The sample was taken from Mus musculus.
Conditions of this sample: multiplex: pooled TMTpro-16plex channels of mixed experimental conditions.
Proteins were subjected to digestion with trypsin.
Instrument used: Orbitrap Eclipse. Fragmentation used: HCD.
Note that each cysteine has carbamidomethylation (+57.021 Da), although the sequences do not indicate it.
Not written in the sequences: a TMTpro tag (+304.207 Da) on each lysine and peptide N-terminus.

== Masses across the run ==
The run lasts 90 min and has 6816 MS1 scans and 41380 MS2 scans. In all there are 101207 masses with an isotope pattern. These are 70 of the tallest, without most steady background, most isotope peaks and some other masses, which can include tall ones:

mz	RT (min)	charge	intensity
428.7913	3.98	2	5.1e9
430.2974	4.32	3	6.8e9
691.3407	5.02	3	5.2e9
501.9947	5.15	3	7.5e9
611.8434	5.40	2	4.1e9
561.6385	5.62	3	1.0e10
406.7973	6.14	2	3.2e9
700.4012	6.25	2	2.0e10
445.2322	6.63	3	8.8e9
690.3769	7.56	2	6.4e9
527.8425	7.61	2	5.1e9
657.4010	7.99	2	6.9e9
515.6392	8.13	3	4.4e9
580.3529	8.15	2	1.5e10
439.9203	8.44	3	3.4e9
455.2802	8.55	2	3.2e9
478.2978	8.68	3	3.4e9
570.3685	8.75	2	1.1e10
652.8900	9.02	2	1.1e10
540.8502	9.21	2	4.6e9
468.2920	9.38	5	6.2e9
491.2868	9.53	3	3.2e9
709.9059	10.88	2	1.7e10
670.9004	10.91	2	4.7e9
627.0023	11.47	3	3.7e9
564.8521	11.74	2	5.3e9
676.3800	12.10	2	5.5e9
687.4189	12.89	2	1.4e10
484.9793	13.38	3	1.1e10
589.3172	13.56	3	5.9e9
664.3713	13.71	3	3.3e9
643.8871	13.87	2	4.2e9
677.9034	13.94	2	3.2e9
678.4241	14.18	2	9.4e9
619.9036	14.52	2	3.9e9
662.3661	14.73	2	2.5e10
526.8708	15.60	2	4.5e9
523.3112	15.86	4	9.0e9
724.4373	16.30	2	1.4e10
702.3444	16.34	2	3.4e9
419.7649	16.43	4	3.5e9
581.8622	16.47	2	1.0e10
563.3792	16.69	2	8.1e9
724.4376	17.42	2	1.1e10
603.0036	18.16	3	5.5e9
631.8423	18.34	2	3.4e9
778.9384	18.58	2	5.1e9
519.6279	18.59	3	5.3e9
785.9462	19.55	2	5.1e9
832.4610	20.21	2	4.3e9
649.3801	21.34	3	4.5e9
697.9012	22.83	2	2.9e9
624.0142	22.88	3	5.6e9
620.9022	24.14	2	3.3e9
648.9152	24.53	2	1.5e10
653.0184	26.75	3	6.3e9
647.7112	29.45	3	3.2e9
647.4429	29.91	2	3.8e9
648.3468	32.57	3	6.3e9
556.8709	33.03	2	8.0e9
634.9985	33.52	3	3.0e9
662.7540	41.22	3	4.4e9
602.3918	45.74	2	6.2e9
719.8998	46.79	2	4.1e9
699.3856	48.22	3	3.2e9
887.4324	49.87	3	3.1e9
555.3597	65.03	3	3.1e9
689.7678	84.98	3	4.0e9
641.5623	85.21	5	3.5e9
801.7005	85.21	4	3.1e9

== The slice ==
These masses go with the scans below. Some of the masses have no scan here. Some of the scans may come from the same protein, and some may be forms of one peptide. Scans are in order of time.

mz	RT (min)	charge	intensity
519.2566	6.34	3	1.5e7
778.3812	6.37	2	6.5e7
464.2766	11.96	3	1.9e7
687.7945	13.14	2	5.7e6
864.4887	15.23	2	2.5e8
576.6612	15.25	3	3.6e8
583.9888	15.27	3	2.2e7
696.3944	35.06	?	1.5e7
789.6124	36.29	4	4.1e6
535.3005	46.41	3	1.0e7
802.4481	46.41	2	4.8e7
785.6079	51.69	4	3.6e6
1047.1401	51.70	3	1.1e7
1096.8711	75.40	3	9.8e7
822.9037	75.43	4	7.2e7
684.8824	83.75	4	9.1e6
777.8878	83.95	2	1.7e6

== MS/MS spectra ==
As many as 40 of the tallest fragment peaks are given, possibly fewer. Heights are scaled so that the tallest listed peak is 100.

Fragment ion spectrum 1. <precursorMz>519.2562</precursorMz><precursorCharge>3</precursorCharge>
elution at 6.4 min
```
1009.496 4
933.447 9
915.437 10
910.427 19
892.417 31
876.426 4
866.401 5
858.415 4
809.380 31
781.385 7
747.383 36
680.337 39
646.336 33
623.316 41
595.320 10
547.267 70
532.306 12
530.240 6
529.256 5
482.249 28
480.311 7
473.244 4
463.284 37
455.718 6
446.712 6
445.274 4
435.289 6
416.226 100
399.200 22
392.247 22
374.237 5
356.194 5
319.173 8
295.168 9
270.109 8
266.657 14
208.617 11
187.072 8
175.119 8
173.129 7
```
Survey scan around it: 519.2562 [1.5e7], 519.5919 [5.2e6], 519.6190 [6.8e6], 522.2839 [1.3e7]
Call: SACGETVMPGSR
P(correct): 0.99
Protein: Four and a half LIM domains protein 3 (Fhl3, Q9R059)
Fragment ions:
m/z 416.226: y4
m/z 547.267: y5
m/z 623.316: b3
m/z 680.337: b4
m/z 463.284: b2
m/z 747.383: y7
m/z 646.336: y6
m/z 809.380: b5
m/z 892.417: b6-H2O
m/z 399.200: y4-NH3
m/z 392.247: b1
m/z 910.427: b6
m/z 208.617: y4^2+
m/z 915.437: y9-H2O
m/z 595.320: a3
m/z 933.447: y9
m/z 319.173: y3
m/z 175.119: y1
m/z 187.072: internal GE
m/z 781.385: a5
m/z 530.240: y5-NH3
m/z 435.289: a2
m/z 529.256: y5-H2O
m/z 1009.496: b7
m/z 445.274: b2-H2O
m/z 876.426: y8
m/z 858.415: y8-H2O

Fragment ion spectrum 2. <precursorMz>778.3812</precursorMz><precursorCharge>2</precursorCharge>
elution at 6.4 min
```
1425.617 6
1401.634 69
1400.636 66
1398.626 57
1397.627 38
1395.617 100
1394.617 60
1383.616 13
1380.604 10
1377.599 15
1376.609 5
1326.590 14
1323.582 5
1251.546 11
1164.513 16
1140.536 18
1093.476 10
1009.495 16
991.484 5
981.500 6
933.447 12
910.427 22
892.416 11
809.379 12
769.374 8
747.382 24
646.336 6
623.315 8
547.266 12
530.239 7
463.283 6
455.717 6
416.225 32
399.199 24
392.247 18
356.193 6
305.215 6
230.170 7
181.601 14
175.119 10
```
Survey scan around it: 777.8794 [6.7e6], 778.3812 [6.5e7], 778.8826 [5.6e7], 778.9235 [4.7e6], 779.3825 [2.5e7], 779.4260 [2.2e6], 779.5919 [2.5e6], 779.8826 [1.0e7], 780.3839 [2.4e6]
Same neutral mass as scan 1, in a different charge state and at about the same time. The peaks in common include that scan's b6, b7, y1, y4, y5, y6, y7 and y9.
Call: SACGETVMPGSR
P(correct): 0.99
Protein: Four and a half LIM domains protein 3 (Fhl3, Q9R059)
Fragment ions:
m/z 416.225: y4
m/z 747.382: y7
m/z 399.199: y4-NH3
m/z 910.427: b6
m/z 392.247: b1
m/z 1140.536: b8
m/z 1009.495: b7
m/z 1164.513: y11
m/z 809.379: b5
m/z 933.447: y9
m/z 547.266: y5
m/z 892.416: b6-H2O
m/z 175.119: y1
m/z 1093.476: y10
m/z 623.315: b3
m/z 769.374: precursor-H2O^2+
m/z 530.239: y5-NH3
m/z 981.500: a7
m/z 463.283: b2
m/z 305.215: whole tag
m/z 646.336: y6
m/z 991.484: b7-H2O

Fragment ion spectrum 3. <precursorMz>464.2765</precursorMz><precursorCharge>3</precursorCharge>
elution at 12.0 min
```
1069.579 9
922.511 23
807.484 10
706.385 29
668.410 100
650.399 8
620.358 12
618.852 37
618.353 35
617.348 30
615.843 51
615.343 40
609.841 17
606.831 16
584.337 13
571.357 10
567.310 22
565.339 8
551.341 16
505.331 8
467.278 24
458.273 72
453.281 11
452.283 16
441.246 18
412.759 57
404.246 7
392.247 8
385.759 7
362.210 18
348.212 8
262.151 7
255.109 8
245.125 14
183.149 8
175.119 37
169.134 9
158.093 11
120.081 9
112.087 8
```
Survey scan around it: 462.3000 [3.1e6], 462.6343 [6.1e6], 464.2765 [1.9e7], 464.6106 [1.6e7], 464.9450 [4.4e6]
Call: FDRPLPVSR
P(correct): 0.99
Protein: Proteasome subunit alpha type-1 (Psma1, Q9R1P4)
Fragment ions:
m/z 668.410: y6
m/z 458.273: y4
m/z 412.759: y7^2+
m/z 175.119: y1
m/z 706.385: b3-NH3
m/z 467.278: b5^2+
m/z 922.511: y8-NH3
m/z 567.310: b2
m/z 362.210: b3^2+
m/z 441.246: y4-NH3
m/z 452.283: b1
m/z 245.125: y2-NH3
m/z 158.093: y1-NH3
m/z 807.484: y7-NH3
m/z 571.357: y5
m/z 120.081: Imm-F
m/z 112.087: Imm-R-NH3
m/z 650.399: y6-H2O
m/z 565.339: b7^2+
m/z 404.246: y7-NH3^2+
m/z 262.151: y2

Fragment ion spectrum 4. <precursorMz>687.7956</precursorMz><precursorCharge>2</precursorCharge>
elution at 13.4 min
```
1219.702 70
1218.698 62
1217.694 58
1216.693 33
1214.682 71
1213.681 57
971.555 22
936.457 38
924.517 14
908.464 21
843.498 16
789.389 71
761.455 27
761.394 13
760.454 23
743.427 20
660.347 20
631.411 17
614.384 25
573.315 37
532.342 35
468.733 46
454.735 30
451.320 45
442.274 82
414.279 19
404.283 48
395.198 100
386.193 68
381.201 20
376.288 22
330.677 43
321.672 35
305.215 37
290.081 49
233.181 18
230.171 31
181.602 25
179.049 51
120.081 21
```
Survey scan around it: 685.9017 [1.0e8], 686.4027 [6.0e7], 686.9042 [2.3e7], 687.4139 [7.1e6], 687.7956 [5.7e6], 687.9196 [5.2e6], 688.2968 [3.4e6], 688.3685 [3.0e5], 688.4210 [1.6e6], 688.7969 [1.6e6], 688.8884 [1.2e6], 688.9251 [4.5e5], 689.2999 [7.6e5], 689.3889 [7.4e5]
Call: HMSEFMEC
P(correct): 0.99
Protein: Proteasome subunit alpha type-1 (Psma1, Q9R1P4)
Fragment ions:
m/z 395.198: b4^2+
m/z 442.274: b1
m/z 789.389: b4
m/z 386.193: b4-H2O^2+
m/z 179.049: y1
m/z 290.081: y2-H2O
m/z 468.733: b5^2+
m/z 936.457: b5
m/z 305.215: whole tag
m/z 573.315: b2
m/z 120.081: Imm-F
m/z 908.464: a5
m/z 660.347: b3
m/z 414.279: a1
m/z 761.394: a4

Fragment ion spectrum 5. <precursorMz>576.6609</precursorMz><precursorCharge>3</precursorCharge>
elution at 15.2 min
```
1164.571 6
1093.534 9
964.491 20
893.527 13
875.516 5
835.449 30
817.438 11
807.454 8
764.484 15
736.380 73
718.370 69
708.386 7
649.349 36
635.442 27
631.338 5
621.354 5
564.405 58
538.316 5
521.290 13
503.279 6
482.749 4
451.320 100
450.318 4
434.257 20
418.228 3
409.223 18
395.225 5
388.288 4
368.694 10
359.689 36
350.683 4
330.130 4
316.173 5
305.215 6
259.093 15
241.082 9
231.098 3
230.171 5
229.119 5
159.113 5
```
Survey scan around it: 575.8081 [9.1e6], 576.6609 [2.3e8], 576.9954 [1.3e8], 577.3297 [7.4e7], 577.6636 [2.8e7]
Call: ESQSVEEALK
P(correct): 0.99
Protein: GMP synthase [glutamine-hydrolyzing] (Gmps, Q3THK7)
Fragment ions:
m/z 451.320: y1
m/z 736.380: b4
m/z 718.370: b4-H2O
m/z 564.405: y2
m/z 649.349: b3
m/z 835.449: b5
m/z 635.442: y3
m/z 434.257: b1
m/z 964.491: b6
m/z 764.484: y4
m/z 259.093: internal EE
m/z 521.290: b2
m/z 893.527: y5
m/z 817.438: b5-H2O
m/z 241.082: internal EE-H2O
m/z 1093.534: b7
m/z 807.454: a5
m/z 708.386: a4
m/z 305.215: whole tag
m/z 1164.571: b8
m/z 503.279: b2-H2O
m/z 229.119: internal VE
m/z 621.354: a3
m/z 631.338: b3-H2O
m/z 875.516: y5-H2O
m/z 330.130: internal EEA
m/z 231.098: internal EE-CO

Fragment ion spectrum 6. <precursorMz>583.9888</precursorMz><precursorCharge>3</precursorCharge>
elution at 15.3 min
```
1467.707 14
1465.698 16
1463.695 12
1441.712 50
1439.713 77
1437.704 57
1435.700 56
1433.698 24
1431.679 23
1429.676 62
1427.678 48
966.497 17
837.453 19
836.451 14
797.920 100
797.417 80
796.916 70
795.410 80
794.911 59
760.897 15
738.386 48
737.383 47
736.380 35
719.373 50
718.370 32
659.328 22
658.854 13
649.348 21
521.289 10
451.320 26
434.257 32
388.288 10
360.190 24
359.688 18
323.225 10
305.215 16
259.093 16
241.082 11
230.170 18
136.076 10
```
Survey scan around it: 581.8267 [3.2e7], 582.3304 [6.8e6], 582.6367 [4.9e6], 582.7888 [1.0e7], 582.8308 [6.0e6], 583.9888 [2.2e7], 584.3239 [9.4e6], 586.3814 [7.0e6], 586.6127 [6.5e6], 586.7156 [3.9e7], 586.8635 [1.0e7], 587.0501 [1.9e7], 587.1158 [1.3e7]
Call: ESQSVEEALK plus a sodium ion in place of a proton (+21.982 Da), site not determined
P(correct): 0.40
Protein: GMP synthase [glutamine-hydrolyzing] (Gmps, Q3THK7), if the peptide is right
Fragment ions:
m/z 736.380: b4
m/z 718.370: b4-H2O
m/z 434.257: b1
m/z 451.320: y1
m/z 649.348: b3
m/z 305.215: whole tag
m/z 658.854: y9^2+
m/z 521.289: b2

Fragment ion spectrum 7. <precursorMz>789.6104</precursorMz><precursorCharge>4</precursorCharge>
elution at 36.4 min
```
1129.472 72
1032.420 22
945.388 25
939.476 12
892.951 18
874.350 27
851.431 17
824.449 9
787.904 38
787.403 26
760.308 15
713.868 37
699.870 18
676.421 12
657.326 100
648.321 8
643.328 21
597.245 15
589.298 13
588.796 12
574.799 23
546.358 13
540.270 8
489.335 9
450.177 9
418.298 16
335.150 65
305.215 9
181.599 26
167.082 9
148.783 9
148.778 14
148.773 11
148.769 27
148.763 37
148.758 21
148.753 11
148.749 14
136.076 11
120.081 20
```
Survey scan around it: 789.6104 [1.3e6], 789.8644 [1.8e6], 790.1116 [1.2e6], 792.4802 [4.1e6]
Call: IAGYDDM[Oxidation]GPHIFQTCPSANYFDCR
P(correct): 0.85
Protein: Proteasome subunit alpha type-1 (Psma1, Q9R1P4)
Fragment ions:
m/z 1129.472: y9
m/z 335.150: y2
m/z 874.350: y6
m/z 945.388: y7
m/z 1032.420: y8
m/z 120.081: Imm-F
m/z 418.298: b1
m/z 597.245: y4
m/z 760.308: y5
m/z 546.358: b3
m/z 939.476: b6
m/z 136.076: Imm-Y
m/z 824.449: b5
m/z 450.177: y3
m/z 489.335: b2
m/z 305.215: whole tag

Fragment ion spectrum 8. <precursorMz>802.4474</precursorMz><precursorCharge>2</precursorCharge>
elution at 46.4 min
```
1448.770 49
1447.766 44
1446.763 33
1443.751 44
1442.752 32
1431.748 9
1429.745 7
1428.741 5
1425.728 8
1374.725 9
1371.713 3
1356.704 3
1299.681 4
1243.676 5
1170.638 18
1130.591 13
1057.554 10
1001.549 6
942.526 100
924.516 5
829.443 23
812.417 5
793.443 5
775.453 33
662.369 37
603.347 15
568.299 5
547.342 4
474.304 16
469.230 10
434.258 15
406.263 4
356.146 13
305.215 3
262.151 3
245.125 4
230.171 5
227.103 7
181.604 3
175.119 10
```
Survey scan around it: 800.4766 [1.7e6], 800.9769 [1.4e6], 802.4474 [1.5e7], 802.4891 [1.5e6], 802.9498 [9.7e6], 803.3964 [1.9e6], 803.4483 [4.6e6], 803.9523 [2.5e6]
Call: ELDLPEELVSR
P(correct): 0.99
Protein: GMP synthase [glutamine-hydrolyzing] (Gmps, Q3THK7)
Fragment ions:
m/z 942.526: y8
m/z 662.369: b3
m/z 775.453: b4
m/z 829.443: y7
m/z 1170.638: y10
m/z 474.304: y4
m/z 434.258: b1
m/z 603.347: y5
m/z 356.146: internal PEE
m/z 1130.591: b7
m/z 175.119: y1
m/z 1057.554: y9
m/z 469.230: internal LPEE
m/z 227.103: internal PE
m/z 1001.549: b6
m/z 793.443: precursor-H2O^2+
m/z 812.417: y7-NH3
m/z 924.516: y8-H2O
m/z 568.299: internal PEELV
m/z 1243.676: b8
m/z 245.125: y2-NH3
m/z 547.342: b2
m/z 406.263: a1
m/z 262.151: y2
m/z 305.215: whole tag

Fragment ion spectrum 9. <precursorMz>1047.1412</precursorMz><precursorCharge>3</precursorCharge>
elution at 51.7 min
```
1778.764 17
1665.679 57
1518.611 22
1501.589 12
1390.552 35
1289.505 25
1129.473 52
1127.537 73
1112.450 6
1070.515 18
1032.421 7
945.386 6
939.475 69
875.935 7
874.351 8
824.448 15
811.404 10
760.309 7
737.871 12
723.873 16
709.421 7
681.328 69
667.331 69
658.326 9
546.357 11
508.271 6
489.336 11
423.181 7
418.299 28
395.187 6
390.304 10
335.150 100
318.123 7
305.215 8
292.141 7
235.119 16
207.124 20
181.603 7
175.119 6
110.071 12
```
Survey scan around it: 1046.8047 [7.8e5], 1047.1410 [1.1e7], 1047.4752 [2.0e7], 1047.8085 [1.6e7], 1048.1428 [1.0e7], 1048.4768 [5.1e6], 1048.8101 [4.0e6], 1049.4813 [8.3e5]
Against scan 7, the neutral mass is about 16.01 Da lighter. The peaks in common include that scan's b5, b6, y2, y5, y6, y7, y8 and y9.
Call: IAGYDDMGPHIFQTCPSANYFDCR
P(correct): 0.99
Protein: Proteasome subunit alpha type-1 (Psma1, Q9R1P4)
Fragment ions:
m/z 335.150: y2
m/z 1127.537: b8
m/z 939.475: b6
m/z 681.328: b10^2+
m/z 1665.679: y13
m/z 1129.473: y9
m/z 1390.552: y11
m/z 418.299: b1
m/z 1289.505: y10
m/z 1518.611: y12
m/z 207.124: internal PH-CO
m/z 1070.515: b7
m/z 1778.764: y14
m/z 235.119: internal PH
m/z 824.448: b5
m/z 737.871: b11^2+
m/z 1501.589: y12-NH3
m/z 110.071: Imm-H
m/z 546.357: b3
m/z 489.336: b2
m/z 390.304: a1
m/z 811.404: b12^2+
m/z 305.215: whole tag
m/z 874.351: y6
m/z 318.123: y2-NH3
m/z 292.141: internal GPH
m/z 760.309: y5
m/z 709.421: b4
m/z 423.181: internal MGPH
m/z 1032.421: y8
m/z 175.119: y1
m/z 945.386: y7
m/z 1112.450: y9-NH3

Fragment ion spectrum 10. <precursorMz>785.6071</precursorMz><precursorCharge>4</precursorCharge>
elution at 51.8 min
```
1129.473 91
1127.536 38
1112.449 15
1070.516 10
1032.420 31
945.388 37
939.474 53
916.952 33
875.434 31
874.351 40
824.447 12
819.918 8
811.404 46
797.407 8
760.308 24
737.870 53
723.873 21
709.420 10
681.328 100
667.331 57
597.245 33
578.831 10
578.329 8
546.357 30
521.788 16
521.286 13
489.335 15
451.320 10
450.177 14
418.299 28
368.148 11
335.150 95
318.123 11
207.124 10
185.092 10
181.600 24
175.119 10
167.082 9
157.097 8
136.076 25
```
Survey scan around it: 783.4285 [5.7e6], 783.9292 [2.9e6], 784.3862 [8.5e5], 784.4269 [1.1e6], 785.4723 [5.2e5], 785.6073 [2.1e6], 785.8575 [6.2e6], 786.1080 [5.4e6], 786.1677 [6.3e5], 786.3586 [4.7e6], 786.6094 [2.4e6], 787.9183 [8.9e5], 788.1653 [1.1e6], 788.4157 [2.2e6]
The same neutral mass as scan 9, in a different charge state and at about the same time. Shared peaks include scan 9's b12^2+, y1, y2, y5, y6, y7, y8 and y9.
Call: IAGYDDMGPHIFQTCPSANYFDCR
P(correct): 0.99
Protein: Proteasome subunit alpha type-1 (Psma1, Q9R1P4)
Fragment ions:
m/z 681.328: b10^2+
m/z 335.150: y2
m/z 1129.473: y9
m/z 939.474: b6
m/z 737.870: b11^2+
m/z 811.404: b12^2+
m/z 874.351: y6
m/z 1127.536: b8
m/z 945.388: y7
m/z 597.245: y4
m/z 916.952: b14-H2O^2+
m/z 1032.420: y8
m/z 875.434: b13^2+
m/z 546.357: b3
m/z 418.299: b1
m/z 136.076: Imm-Y
m/z 760.308: y5
m/z 489.335: b2
m/z 1112.449: y9-NH3
m/z 450.177: y3
m/z 824.447: b5
m/z 318.123: y2-NH3
m/z 175.119: y1
m/z 185.092: internal PS
m/z 709.420: b4
m/z 1070.516: b7
m/z 167.082: internal PS-H2O
m/z 157.097: internal PS-CO

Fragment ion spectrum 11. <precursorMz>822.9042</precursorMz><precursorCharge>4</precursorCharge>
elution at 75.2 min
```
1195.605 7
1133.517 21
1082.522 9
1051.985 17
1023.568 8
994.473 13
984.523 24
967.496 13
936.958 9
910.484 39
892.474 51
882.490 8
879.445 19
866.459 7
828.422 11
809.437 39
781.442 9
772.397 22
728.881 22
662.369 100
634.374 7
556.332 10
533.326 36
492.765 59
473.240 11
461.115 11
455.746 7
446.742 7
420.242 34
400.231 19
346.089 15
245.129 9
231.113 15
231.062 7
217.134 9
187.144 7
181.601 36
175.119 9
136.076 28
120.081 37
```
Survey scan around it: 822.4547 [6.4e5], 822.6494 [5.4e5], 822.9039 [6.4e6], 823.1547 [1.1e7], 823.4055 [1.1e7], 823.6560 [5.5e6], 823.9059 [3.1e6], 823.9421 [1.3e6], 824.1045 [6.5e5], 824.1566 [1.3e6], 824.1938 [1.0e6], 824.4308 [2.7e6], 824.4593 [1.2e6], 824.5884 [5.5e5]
Call: DLEFTIYDDDDVSPFLDGLEERPQR
P(correct): 0.99
Protein: Proteasome subunit alpha type-1 (Psma1, Q9R1P4)
Fragment ions:
m/z 662.369: b3
m/z 492.765: y8^2+
m/z 892.474: b5-H2O
m/z 809.437: b4
m/z 910.484: b5
m/z 120.081: Imm-F
m/z 533.326: b2
m/z 420.242: b1
m/z 136.076: Imm-Y
m/z 984.523: y8
m/z 728.881: y12^2+
m/z 772.397: y13^2+
m/z 1133.517: y19^2+
m/z 400.231: y3
m/z 879.445: y15^2+
m/z 1051.985: y18^2+
m/z 346.089: internal DDD
m/z 967.496: y8-NH3
m/z 994.473: y17^2+
m/z 473.240: internal PFLD
m/z 461.115: internal DDDD
m/z 556.332: y4
m/z 781.442: a4
m/z 245.129: internal PF
m/z 1082.522: y9-NH3
m/z 936.958: y16^2+
m/z 175.119: y1
m/z 217.134: internal PF-CO
m/z 882.490: a5
m/z 1023.568: b6
m/z 634.374: a3
m/z 1195.605: y10-NH3
m/z 231.062: internal DD
m/z 455.746: y7-NH3^2+

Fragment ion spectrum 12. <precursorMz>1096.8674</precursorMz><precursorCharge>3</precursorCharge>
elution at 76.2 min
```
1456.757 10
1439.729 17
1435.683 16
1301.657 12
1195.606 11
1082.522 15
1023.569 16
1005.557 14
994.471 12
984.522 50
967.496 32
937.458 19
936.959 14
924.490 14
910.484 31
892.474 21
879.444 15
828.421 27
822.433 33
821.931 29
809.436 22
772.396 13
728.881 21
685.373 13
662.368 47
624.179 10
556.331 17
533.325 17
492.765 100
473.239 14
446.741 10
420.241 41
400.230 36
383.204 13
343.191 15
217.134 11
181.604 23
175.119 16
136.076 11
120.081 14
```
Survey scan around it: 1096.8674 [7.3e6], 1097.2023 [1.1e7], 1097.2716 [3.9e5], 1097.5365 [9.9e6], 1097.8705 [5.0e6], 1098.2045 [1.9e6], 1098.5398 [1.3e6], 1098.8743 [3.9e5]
The same neutral mass as scan 11, in a different charge state. Recurring here: that scan's y4, y8, y8^2+, y12^2+, y13^2+, y15^2+, y16^2+ and y17^2+.
Call: DLEFTIYDDDDVSPFLDGLEERPQR
P(correct): 0.99
Protein: Proteasome subunit alpha type-1 (Psma1, Q9R1P4)
Fragment ions:
m/z 492.765: y8^2+
m/z 984.522: y8
m/z 662.368: b3
m/z 420.241: b1
m/z 400.230: y3
m/z 822.433: y14^2+ isotope
m/z 967.496: y8-NH3
m/z 910.484: b5
m/z 821.931: y14^2+
m/z 809.436: b4
m/z 728.881: y12^2+
m/z 892.474: b5-H2O
m/z 937.458: y16^2+ isotope
m/z 533.325: b2
m/z 1439.729: y12-NH3
m/z 556.331: y4
m/z 175.119: y1
m/z 1023.569: b6
m/z 879.444: y15^2+
m/z 343.191: y5^2+
m/z 1082.522: y9-NH3
m/z 473.239: internal PFLD
m/z 120.081: Imm-F
m/z 1005.557: b6-H2O
m/z 936.959: y16^2+
m/z 383.204: y3-NH3
m/z 772.396: y13^2+
m/z 685.373: y5
m/z 994.471: y17^2+
m/z 1301.657: b8
m/z 1195.606: y10-NH3
m/z 136.076: Imm-Y
m/z 1456.757: y12

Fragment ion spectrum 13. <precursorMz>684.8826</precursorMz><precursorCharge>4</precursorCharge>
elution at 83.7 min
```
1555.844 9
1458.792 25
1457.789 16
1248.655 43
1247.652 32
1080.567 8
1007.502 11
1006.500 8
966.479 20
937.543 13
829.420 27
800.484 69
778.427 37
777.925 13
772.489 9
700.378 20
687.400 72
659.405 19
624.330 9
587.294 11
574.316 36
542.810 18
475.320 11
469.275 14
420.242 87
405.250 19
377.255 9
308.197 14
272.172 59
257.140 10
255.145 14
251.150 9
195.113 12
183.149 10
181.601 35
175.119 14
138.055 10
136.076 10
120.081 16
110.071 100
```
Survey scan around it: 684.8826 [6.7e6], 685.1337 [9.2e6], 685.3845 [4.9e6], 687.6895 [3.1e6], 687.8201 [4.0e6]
Call: DPGLLHFPPPLPALHELWEPR as its M+1 isotope
P(correct): 0.99
Protein: Delta(14)-sterol reductase LBR (Lbr, Q3U9G9)
Fragment ions:
m/z 110.071: Imm-H
m/z 420.242: b1
m/z 687.400: b4
m/z 800.484: b5
m/z 272.172: y2
m/z 1248.655: y10 isotope
m/z 778.427: y13^2+ isotope
m/z 574.316: b3
m/z 1247.652: y10
m/z 829.420: y6
m/z 1458.792: y12 isotope
m/z 966.479: y7
m/z 700.378: y5
m/z 659.405: a4
m/z 405.250: internal PPPL
m/z 542.810: b7^2+
m/z 120.081: Imm-F
m/z 1457.789: y12
m/z 308.197: internal PPL
m/z 255.145: y2-NH3
m/z 469.275: b6^2+
m/z 175.119: y1
m/z 937.543: b6
m/z 777.925: y13^2+
m/z 195.113: internal PP
m/z 587.294: y4
m/z 251.150: internal LH
m/z 624.330: y10^2+
m/z 772.489: a5

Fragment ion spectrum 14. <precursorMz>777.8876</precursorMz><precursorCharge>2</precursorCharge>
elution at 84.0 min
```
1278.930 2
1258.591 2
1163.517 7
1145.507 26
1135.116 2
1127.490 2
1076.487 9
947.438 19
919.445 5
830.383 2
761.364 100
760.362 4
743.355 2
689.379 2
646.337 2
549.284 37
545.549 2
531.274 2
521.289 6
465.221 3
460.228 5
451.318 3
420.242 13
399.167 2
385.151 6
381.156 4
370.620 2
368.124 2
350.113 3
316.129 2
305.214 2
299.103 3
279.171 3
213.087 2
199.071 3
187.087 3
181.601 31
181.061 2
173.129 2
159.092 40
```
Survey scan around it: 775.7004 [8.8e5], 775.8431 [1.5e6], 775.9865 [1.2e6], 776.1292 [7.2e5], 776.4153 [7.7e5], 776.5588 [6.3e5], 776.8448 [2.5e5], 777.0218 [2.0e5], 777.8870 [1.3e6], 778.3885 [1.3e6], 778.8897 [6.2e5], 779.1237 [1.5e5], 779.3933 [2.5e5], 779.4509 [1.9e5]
Call: DEPDWESLIF
P(correct): 0.99
Protein: GMP synthase [glutamine-hydrolyzing] (Gmps, Q3THK7)
Fragment ions:
m/z 761.364: b4
m/z 159.092: Imm-W
m/z 549.284: b2
m/z 1145.507: b7-H2O
m/z 947.438: b5
m/z 420.242: b1
m/z 1076.487: b6
m/z 1163.517: b7
m/z 521.289: a2
m/z 919.445: a5
m/z 279.171: y2
m/z 399.167: internal PDW
m/z 316.129: internal WE
m/z 646.337: b3
m/z 1258.591: b8-H2O
m/z 743.355: b4-H2O
m/z 305.214: whole tag
m/z 531.274: b2-H2O
m/z 213.087: internal PD

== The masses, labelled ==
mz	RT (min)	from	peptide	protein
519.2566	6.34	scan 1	SACGETVMPGSR	Fhl3
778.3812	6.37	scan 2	SACGETVMPGSR	Fhl3
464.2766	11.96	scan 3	FDRPLPVSR	Psma1
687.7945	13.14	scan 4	HMSEFMEC	Psma1
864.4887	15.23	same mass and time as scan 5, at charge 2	ESQSVEEALK	Gmps
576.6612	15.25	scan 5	ESQSVEEALK	Gmps
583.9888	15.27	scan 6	ESQSVEEALK with a sodium ion in place of a proton (+21.982 Da); the site is not settled (only a guess)	Gmps, if the peptide is right
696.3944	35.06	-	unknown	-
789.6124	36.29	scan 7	IAGYDDM[Oxidation]GPHIFQTCPSANYFDCR	Psma1
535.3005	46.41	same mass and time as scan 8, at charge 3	ELDLPEELVSR	Gmps
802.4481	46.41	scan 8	ELDLPEELVSR	Gmps
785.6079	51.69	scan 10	IAGYDDMGPHIFQTCPSANYFDCR	Psma1
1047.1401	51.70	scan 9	IAGYDDMGPHIFQTCPSANYFDCR	Psma1
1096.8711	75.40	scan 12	DLEFTIYDDDDVSPFLDGLEERPQR	Psma1
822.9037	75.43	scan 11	DLEFTIYDDDDVSPFLDGLEERPQR	Psma1
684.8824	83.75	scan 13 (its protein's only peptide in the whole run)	DPGLLHFPPPLPALHELWEPR as its M+1 isotope	Lbr (rests on one peptide)
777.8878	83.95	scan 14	DEPDWESLIF	Gmps

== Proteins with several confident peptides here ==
- Scans 3, 4, 7, 9, 10, 11 and 12: 4 peptides of Proteasome subunit alpha type-1 (Psma1, Q9R1P4). These scans cover residues 99-107, 134-157, 175-182 and 218-242 of its 263 residues.
- Scans 5, 8 and 14: 3 peptides of GMP synthase [glutamine-hydrolyzing] (Gmps, Q3THK7). These scans cover residues 279-288, 425-435 and 536-545 of its 693 residues. Scan 6 may belong here too.